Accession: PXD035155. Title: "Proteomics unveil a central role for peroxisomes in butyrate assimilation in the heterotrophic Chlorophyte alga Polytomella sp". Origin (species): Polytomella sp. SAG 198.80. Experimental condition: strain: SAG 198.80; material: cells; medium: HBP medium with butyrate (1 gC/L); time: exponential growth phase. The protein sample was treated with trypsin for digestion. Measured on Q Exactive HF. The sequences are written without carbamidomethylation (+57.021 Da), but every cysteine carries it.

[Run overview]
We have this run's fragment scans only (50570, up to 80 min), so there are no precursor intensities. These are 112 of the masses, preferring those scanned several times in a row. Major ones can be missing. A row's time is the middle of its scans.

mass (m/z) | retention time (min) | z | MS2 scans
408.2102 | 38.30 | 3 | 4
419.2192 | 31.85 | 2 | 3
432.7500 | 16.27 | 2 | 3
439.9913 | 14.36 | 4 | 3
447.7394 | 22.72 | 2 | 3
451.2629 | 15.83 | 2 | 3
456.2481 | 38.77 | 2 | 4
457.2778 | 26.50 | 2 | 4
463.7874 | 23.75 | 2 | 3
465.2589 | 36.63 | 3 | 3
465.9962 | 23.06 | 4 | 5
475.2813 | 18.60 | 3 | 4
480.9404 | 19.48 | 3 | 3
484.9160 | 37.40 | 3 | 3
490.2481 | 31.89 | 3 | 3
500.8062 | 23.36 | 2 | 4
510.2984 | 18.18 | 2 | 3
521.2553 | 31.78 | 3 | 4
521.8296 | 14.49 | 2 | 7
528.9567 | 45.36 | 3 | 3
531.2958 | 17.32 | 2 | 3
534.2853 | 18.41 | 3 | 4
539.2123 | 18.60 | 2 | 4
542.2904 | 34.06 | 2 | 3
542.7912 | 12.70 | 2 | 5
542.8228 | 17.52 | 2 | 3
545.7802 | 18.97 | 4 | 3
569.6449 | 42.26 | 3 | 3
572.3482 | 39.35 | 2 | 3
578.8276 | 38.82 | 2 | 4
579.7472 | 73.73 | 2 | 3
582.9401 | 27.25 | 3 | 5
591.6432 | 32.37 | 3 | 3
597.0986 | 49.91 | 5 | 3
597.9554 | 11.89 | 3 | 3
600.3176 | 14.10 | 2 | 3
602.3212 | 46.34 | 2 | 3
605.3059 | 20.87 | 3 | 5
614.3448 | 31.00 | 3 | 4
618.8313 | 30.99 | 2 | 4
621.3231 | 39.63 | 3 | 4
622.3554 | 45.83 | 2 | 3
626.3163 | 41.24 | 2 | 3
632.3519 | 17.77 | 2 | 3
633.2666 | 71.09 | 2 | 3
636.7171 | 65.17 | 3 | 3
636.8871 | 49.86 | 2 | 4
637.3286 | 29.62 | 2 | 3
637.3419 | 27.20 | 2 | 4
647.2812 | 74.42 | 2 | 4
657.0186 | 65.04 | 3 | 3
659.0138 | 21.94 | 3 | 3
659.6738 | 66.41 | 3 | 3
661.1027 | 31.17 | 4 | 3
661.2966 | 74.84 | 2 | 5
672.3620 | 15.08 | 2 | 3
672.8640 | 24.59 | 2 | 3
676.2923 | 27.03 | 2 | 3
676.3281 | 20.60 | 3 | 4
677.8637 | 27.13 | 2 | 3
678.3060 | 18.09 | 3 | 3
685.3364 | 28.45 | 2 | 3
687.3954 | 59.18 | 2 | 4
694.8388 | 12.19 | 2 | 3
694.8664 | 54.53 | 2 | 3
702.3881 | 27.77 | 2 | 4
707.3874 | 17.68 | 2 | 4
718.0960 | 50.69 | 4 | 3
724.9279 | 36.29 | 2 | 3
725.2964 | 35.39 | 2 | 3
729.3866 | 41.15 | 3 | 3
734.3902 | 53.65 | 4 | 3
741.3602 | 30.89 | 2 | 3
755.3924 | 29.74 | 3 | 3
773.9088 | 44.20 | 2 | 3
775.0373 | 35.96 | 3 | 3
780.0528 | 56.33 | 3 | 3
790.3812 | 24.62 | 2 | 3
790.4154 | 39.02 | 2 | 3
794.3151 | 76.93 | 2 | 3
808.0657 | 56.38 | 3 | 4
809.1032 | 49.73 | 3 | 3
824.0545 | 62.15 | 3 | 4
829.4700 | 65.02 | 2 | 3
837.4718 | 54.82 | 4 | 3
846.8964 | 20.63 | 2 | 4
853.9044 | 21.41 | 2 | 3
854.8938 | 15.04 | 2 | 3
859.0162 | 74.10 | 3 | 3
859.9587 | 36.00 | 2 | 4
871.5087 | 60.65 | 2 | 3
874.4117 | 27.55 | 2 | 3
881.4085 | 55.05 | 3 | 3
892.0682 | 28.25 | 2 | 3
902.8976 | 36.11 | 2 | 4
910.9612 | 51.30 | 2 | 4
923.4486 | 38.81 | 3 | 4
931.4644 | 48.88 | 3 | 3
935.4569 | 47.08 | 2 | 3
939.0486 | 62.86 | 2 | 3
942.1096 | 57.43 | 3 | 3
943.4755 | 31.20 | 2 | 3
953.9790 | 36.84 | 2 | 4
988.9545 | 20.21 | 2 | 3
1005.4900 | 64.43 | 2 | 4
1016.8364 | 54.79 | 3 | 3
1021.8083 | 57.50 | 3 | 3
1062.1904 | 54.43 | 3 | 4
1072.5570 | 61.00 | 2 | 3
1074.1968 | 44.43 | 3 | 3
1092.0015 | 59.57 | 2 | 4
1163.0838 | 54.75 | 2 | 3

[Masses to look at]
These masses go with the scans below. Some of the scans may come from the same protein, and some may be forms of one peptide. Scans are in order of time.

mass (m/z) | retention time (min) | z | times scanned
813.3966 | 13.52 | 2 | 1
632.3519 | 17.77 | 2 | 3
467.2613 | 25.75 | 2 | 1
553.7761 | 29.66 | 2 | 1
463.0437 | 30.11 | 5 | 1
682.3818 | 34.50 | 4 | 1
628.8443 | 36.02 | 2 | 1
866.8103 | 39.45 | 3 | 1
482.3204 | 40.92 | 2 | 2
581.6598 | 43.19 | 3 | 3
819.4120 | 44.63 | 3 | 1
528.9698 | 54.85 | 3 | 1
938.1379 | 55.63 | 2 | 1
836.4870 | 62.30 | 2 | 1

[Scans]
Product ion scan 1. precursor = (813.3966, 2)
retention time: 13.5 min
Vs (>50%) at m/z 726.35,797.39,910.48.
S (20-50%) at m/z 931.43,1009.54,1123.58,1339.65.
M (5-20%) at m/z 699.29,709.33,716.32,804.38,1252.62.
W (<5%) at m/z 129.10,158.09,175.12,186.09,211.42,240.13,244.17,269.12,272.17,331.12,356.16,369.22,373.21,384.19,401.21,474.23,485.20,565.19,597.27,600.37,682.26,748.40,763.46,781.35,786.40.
Best match: NATSENVLAPNNPER, almost certain, 99%
From: endopeptidase La (PPAR00522_LOCUS12448, A0A7S0YLC6, Polytomella parva)
Peaks accounted for:
a2 158.09
y1 175.12
b2 186.09
b3-H2O 269.12
SEN internal 331.12
b4-H2O 356.16
y3-NH3 384.19
y3 401.21
b5-H2O 485.20
b7-NH3 699.29
y6-NH3 709.33
b7 716.32
y6 726.35
y7 797.39
parent-H2O^2+ 804.38
y8 910.48
y9 1009.54
y10 1123.58
y11 1252.62
y12 1339.65

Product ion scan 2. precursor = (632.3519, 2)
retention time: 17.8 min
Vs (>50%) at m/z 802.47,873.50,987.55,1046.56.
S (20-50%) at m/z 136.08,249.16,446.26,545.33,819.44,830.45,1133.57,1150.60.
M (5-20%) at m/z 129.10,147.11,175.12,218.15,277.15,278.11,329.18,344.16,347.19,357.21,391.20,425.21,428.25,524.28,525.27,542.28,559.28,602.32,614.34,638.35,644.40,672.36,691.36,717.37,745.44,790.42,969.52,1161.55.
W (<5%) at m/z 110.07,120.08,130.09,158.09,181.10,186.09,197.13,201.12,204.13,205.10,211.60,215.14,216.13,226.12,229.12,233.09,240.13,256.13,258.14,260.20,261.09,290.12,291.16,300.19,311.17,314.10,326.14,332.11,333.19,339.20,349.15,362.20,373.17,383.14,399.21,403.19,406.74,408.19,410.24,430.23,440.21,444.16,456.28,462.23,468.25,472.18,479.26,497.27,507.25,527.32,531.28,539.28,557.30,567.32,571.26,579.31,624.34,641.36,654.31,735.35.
Best match: SKGGIFLPESAR via the M+2 peak, highly likely, 85%
From: 20 kDa chaperonin, chloroplastic (PPAR00522_LOCUS14224, A0A7S0VBJ0, Polytomella parva)
Peaks accounted for:
imm. F 120.08
y1-NH3 158.09
y1 175.12
b2 216.13
b3-NH3 256.13
y3 333.19
y4 462.23
y5 559.28
y11-NH3^2+ 579.31
y6 672.36
y7 819.44
y10 1046.56

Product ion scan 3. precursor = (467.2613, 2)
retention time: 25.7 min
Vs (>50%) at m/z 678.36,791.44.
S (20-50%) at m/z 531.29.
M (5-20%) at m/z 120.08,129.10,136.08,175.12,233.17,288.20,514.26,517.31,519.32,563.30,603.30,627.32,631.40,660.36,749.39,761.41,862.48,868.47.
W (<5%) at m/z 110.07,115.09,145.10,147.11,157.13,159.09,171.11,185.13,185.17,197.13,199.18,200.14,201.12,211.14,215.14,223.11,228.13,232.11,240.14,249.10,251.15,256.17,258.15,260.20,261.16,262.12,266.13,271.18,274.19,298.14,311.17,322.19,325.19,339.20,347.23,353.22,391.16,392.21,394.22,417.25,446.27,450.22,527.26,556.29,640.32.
Best match: AALFNEIR, almost certain, 99%
From: DNA-directed RNA polymerase subunit (PPAR00522_LOCUS7876, A0A7S0YI02, Polytomella parva)
Peaks accounted for:
a2 115.09
imm. F 120.08
AL-CO internal 157.13
y1 175.12
AL internal 185.13
LF-CO internal 233.17
b3 256.17
LF internal 261.16
FN internal 262.12
y2-NH3 271.18
y2 288.20
FNE internal 391.16
y3 417.25
y4-NH3 514.26
y4 531.29
y5 678.36
y6 791.44
y7 862.48

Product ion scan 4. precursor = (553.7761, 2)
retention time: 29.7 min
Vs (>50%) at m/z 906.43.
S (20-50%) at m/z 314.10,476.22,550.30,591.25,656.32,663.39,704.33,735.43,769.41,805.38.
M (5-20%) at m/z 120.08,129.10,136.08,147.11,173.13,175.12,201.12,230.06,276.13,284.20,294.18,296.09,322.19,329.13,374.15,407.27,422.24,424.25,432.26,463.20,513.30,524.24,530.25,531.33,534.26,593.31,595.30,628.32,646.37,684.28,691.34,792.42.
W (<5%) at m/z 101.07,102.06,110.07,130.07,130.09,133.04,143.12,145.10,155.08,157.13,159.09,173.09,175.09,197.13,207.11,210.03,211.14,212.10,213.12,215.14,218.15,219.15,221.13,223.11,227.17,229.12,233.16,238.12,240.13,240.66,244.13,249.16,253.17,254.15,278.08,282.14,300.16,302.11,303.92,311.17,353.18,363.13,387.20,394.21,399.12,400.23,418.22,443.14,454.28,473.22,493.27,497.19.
Best match: SLTTLDWDR, almost certain, 99%
From: MPN domain-containing protein (PPAR00522_LOCUS19707, A0A7S0VJF4, Polytomella parva)
Peaks accounted for:
imm. W 159.09
a2 173.13
y1 175.12
b2 201.12
y3 476.22
y4 591.25
y5 704.33
y6 805.38
y7 906.43

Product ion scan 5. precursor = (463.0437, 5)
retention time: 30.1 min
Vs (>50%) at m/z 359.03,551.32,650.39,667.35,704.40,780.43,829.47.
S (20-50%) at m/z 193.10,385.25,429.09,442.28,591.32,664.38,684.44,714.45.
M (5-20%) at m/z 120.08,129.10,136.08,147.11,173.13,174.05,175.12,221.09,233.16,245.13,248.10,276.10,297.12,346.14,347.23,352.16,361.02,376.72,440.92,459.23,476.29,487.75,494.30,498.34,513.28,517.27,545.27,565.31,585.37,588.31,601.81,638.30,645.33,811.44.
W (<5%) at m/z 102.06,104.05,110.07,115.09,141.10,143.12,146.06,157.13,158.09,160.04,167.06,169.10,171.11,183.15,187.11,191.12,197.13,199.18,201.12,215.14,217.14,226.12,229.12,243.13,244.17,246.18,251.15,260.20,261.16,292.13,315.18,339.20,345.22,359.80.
Best match: TGRPTPGLLESIDVHFSDNKK, highly likely, 90%
From: Ribosome-recycling factor, chloroplastic (PPAR00522_LOCUS22294, A0A7S0YU57, Polytomella parva)
Peaks accounted for:
imm. E 102.06
imm. H 110.07
imm. F 120.08
y1-H2O 129.10
y1 147.11
b3^2+ 158.09
b3 315.18
DVH internal 352.16
y8^2+ 487.75
b5 513.28
y9^2+ 545.27
y10^2+ 601.81
y11^2+ 645.33
b7 667.35
b8 780.43

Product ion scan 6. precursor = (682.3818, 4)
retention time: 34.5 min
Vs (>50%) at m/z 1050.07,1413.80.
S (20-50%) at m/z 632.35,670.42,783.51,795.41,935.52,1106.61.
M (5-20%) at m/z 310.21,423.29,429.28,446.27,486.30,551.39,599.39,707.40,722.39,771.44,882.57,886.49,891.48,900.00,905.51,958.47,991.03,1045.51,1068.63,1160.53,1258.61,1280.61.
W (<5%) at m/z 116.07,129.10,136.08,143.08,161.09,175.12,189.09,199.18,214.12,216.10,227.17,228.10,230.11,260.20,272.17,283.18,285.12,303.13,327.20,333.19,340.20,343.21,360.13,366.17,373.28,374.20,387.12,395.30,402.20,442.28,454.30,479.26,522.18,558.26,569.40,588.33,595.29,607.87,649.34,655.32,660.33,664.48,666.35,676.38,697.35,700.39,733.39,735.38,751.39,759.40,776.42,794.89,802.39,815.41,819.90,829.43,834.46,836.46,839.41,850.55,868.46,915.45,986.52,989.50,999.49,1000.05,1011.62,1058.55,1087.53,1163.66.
Best match: STGGVILTQAQEKPTFGEVIALGPGKK, almost certain, 99%
From: 20 kDa chaperonin, chloroplastic (PPAR00522_LOCUS14224, A0A7S0VBJ0, Polytomella parva)
Peaks accounted for:
y1-H2O 129.10
a2 161.09
b2 189.09
IL-CO internal 199.18
GGV internal 214.12
TGG internal 216.10
IL internal 227.17
b3-H2O 228.10
TQ internal 230.11
PGK internal 283.18
b4-H2O 285.12
b4 303.13
y7-NH3^2+ 327.20
GPGK internal 340.20
a5 374.20
b5 402.20
y4 429.28
y5 486.30
y6 599.39
y7 670.42
y20^3+ 700.39
y14^2+ 707.40
y8 783.51
y9 882.57
y17-NH3^2+ 891.48
y17^2+ 900.00
y18^2+ 935.52
y19-NH3^2+ 991.03
y10 1011.62
y20^2+ 1050.07
y11 1068.63
y21^2+ 1106.61
y14 1413.80

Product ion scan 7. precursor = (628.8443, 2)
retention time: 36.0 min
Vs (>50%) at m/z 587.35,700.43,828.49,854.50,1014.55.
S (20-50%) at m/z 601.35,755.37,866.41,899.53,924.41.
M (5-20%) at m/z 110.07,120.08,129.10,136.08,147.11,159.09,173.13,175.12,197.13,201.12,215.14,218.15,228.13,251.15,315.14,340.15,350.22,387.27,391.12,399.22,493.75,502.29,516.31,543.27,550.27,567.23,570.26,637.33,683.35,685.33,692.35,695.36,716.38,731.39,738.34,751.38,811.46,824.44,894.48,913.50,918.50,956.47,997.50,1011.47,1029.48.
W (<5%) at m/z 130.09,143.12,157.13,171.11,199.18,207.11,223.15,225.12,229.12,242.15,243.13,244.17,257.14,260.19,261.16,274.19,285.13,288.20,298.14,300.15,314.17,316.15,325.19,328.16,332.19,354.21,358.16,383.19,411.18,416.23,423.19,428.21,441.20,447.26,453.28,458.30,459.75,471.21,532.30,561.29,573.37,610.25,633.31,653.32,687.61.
Best match: ELDAQLAEIVR, almost certain, 99%
From: SPX domain-containing protein (PPAR00522_LOCUS16256, A0A7S0V7X1, Polytomella parva)
Peaks accounted for:
y1 175.12
a2 215.14
b2-H2O 225.12
b2 243.13
y2 274.19
LDA internal 300.15
LAE internal 314.17
b3-H2O 340.15
b3 358.16
y3 387.27
b4-H2O 411.18
y4 516.31
y5 587.35
b6-NH3 653.32
y6 700.43
y7-NH3 811.46
y7 828.49
y8 899.53
y9 1014.55

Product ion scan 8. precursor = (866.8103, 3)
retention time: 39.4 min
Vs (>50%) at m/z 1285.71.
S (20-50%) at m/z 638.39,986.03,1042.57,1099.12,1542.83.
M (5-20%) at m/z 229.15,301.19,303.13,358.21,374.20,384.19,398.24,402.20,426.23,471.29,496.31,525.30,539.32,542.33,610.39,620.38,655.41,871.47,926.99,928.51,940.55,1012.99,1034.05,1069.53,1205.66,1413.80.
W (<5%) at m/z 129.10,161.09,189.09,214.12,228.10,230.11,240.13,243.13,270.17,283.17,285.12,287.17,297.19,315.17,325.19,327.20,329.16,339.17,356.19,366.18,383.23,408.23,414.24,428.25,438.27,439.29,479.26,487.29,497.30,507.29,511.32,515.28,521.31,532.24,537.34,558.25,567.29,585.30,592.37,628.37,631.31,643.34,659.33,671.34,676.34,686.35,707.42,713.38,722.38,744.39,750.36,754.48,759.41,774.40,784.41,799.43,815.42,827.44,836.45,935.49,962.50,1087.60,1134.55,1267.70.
Against scan 6, this peptide measures about 128.09 Da lighter. The peaks in common include scan 6's b2, b4 and b5. Shifted by that mass: that scan's y4 to 301.19 (y3 here), y5 to 358.21 (y4 here), y6 to 471.29 (y5 here), y7 to 542.33 (y6 here), y8 to 655.41 (y7 here).
Best match: STGGVILTQAQEKPTFGEVIALGPGK, almost certain, 99%
From: 20 kDa chaperonin, chloroplastic (PPAR00522_LOCUS14224, A0A7S0VBJ0, Polytomella parva)
Peaks accounted for:
y1-H2O 129.10
a2 161.09
b2 189.09
GGV internal 214.12
b3-H2O 228.10
TQ internal 230.11
b4-H2O 285.12
y3 301.19
b4 303.13
TGGV internal 315.17
LGPG internal 325.19
KPT internal 327.20
y4 358.21
a5 374.20
b5-H2O 384.19
b5 402.20
LTQA internal 414.24
y5 471.29
a6 487.29
b6 515.28
y6-NH3 525.30
PTFGE internal 532.24
y6 542.33
b7 628.37
PTFGEV internal 631.31
y7-NH3 638.39
y7 655.41
y14^2+ 707.42
y8 754.48
y16-NH3^2+ 827.44
y17^2+ 871.47
y18-NH3^2+ 926.99
b10 928.51
y10 940.55
y19^2+ 986.03
y20-NH3^2+ 1034.05
y20^2+ 1042.57
y11 1087.60
y21^2+ 1099.12
y24^2+ 1205.66
y13-H2O 1267.70
y13 1285.71
y14 1413.80
y15 1542.83

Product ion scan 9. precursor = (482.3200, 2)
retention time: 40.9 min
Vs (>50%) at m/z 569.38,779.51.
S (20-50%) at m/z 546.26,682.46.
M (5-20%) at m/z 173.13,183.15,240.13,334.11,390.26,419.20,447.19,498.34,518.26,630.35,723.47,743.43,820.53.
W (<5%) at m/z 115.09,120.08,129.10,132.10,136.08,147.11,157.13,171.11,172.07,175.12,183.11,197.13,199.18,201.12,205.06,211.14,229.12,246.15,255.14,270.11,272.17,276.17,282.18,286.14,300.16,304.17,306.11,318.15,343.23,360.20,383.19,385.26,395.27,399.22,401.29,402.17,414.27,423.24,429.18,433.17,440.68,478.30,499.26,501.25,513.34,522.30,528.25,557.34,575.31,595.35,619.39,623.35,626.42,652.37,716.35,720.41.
Best match: ALPIALIPR, almost certain, 99%
From: Prolyl endopeptidase (PPAR00522_LOCUS1010, A0A7S0Y9S1, Polytomella parva)
Peaks accounted for:
a2 157.13
y1 175.12
LP-CO internal 183.15
LP internal 211.14
y2-NH3 255.14
y2 272.17
b3 282.18
y3 385.26
y7^2+ 390.26
b4 395.27
y4 498.34
y5 569.38
y6 682.46
y7 779.51

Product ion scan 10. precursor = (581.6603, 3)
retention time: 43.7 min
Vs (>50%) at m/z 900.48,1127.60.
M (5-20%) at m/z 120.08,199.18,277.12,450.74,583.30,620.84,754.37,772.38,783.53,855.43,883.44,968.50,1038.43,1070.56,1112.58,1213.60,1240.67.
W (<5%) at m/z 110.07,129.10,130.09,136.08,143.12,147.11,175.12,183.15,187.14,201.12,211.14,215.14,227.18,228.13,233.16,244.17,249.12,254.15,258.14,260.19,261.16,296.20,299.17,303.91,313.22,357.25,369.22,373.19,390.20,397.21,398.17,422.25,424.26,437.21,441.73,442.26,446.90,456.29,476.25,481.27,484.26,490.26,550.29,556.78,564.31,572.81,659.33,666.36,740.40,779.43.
Best match: TLLSLTGSIDLHDISR via the M+2 peak, more likely than not, 75%
From: endopeptidase La (PPAR00522_LOCUS12448, A0A7S0YLC6, Polytomella parva), if the peptide is right
Peaks accounted for:
imm. H 110.07
y1 175.12
a2 187.14
b2 215.14
y8-NH3^2+ 476.25
y4 490.26
y10^2+ 556.78
y6 740.40
y7 855.43
y10 1112.58
y11 1213.60

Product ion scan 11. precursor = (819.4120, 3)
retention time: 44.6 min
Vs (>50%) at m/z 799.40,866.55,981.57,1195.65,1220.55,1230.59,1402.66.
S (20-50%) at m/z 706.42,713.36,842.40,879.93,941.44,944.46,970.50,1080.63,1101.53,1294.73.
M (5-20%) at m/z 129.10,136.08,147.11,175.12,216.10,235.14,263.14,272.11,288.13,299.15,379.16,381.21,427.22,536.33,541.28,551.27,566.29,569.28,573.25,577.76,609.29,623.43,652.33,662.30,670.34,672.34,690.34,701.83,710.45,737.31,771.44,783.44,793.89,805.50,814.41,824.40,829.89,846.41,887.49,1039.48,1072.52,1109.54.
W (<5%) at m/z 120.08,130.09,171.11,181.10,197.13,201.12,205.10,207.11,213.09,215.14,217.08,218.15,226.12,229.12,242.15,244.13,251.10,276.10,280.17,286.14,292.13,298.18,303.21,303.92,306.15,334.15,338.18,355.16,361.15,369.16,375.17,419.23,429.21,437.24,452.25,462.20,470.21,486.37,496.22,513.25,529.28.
Best match: VYYSQYAGTEVDVDGVSHLLLK, highly likely, 90%
From: 20 kDa chaperonin, chloroplastic (PPAR00522_LOCUS14224, A0A7S0VBJ0, Polytomella parva)
Peaks accounted for:
y1-H2O 129.10
y1-NH3 130.09
imm. Y 136.08
y1 147.11
GVS-H2O internal 226.12
a2 235.14
GVS internal 244.13
b2 263.14
YAG internal 292.13
SHL internal 338.18
YSQ-H2O internal 361.15
YSQ internal 379.16
y4 486.37
y5 623.43
y6 710.45
y8 866.55
y9 981.57
y10 1080.63
y11 1195.65
y12 1294.73

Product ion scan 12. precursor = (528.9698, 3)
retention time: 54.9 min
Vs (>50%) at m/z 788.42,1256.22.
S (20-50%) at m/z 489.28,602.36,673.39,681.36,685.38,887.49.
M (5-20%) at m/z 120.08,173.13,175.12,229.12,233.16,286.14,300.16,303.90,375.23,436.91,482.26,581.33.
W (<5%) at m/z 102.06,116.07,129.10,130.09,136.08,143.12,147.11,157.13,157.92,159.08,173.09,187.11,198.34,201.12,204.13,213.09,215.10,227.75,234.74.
Best match: LDAVVTVVDALNISR, almost certain, 98%
From: CobW C-terminal domain-containing protein (PPAR00522_LOCUS8493, A0A7S0YEL4, Polytomella parva)
Peaks accounted for:
y1 175.12
VD-CO internal 187.11
a2 201.12
VD internal 215.10
b2 229.12
DAV internal 286.14
b3 300.16
y3 375.23
y4 489.28
b6-H2O 581.33
y5 602.36
y6 673.39
y7 788.42
y8 887.49

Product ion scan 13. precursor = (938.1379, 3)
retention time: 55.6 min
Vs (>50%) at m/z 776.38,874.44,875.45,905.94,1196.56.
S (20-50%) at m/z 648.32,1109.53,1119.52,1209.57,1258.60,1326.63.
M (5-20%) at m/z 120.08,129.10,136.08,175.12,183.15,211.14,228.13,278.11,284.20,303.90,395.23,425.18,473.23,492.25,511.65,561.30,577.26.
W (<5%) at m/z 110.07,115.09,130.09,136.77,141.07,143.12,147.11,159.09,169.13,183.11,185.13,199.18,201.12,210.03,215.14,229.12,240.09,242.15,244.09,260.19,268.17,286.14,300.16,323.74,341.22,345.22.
Best match: IAVILNEFGEETGIESSFVQSSEGIR via the M+1 peak, more likely than not, 75% or IAVILN(+0.98)EFGEETGIESSFVQSSEGIR, less likely, 15%
From: CobW C-terminal domain-containing protein (PPAR00522_LOCUS8493, A0A7S0YEL4, Polytomella parva)
Peaks accounted for (top candidate):
imm. F 120.08
y1 175.12
b2 185.13
b3 284.20
ILN internal 341.22
y3 345.22
y5 561.30
y6 648.32
y7 776.38
y8 875.45

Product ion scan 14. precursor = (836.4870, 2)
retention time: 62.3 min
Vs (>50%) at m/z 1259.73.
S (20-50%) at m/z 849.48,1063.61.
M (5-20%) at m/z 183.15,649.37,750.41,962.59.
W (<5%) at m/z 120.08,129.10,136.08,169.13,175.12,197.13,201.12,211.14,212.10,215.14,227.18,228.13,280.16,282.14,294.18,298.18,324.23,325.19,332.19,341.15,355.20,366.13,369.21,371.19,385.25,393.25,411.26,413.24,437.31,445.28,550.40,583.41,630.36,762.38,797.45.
Best match: TTPIPVTIVTGFLGAGK, almost certain, 99%
From: CobW C-terminal domain-containing protein (PPAR00522_LOCUS8493, A0A7S0YEL4, Polytomella parva)
Peaks accounted for:
imm. F 120.08
y1-H2O 129.10
PV-CO internal 169.13
PI-CO internal 183.15
PV internal 197.13
VT internal 201.12
PI internal 211.14
TI internal 215.14
PVT-H2O internal 280.16
b3-H2O 282.14
PVT internal 298.18
y4 332.19
a4 385.25
IPVT internal 411.26
b4 413.24
y5 445.28
y7 649.37
y8 750.41
y9 849.48
y11 1063.61
y13 1259.73

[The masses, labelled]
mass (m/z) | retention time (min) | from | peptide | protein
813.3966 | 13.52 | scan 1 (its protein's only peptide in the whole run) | NATSENVLAPNNPER | endopeptidase La (A0A7S0YLC6) (rests on one peptide)
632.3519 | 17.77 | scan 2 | SKGGIFLPESAR via the M+2 peak | 20 kDa chaperonin, chloroplastic (A0A7S0VBJ0)
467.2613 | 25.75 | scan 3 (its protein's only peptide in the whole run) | AALFNEIR | DNA-directed RNA polymerase subunit (A0A7S0YI02) (rests on one peptide)
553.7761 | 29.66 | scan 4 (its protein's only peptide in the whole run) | SLTTLDWDR | MPN domain-containing protein (A0A7S0VJF4) (rests on one peptide)
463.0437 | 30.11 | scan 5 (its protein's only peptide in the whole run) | TGRPTPGLLESIDVHFSDNKK | Ribosome-recycling factor, chloroplastic (A0A7S0YU57) (rests on one peptide)
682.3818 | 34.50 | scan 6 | STGGVILTQAQEKPTFGEVIALGPGKK | 20 kDa chaperonin, chloroplastic (A0A7S0VBJ0)
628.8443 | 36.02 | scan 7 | ELDAQLAEIVR | SPX domain-containing protein (A0A7S0V7X1)
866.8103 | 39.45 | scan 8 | STGGVILTQAQEKPTFGEVIALGPGK | 20 kDa chaperonin, chloroplastic (A0A7S0VBJ0)
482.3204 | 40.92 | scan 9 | ALPIALIPR | Prolyl endopeptidase (A0A7S0Y9S1)
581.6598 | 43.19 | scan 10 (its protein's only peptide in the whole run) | TLLSLTGSIDLHDISR via the M+2 peak (uncertain) | endopeptidase La (A0A7S0YLC6), if the peptide is right (rests on one peptide)
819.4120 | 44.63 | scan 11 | VYYSQYAGTEVDVDGVSHLLLK | 20 kDa chaperonin, chloroplastic (A0A7S0VBJ0)
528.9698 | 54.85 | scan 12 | LDAVVTVVDALNISR | CobW C-terminal domain-containing protein (A0A7S0YEL4)
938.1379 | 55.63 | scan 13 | IAVILNEFGEETGIESSFVQSSEGIR via the M+1 peak (uncertain) | CobW C-terminal domain-containing protein (A0A7S0YEL4)
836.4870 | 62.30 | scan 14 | TTPIPVTIVTGFLGAGK | CobW C-terminal domain-containing protein (A0A7S0YEL4)

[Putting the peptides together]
- Scans 2, 6, 8 and 11: 4 peptides of 20 kDa chaperonin, chloroplastic (PPAR00522_LOCUS14224, A0A7S0VBJ0, Polytomella parva). These scans cover residues 54-65, 88-109 and 143-169 of its 217 residues.
- Scans 12, 13 and 14: 3 peptides of CobW C-terminal domain-containing protein (PPAR00522_LOCUS8493, A0A7S0YEL4, Polytomella parva). These scans cover residues 15-31, 47-72 and 140-154 of its 445 residues.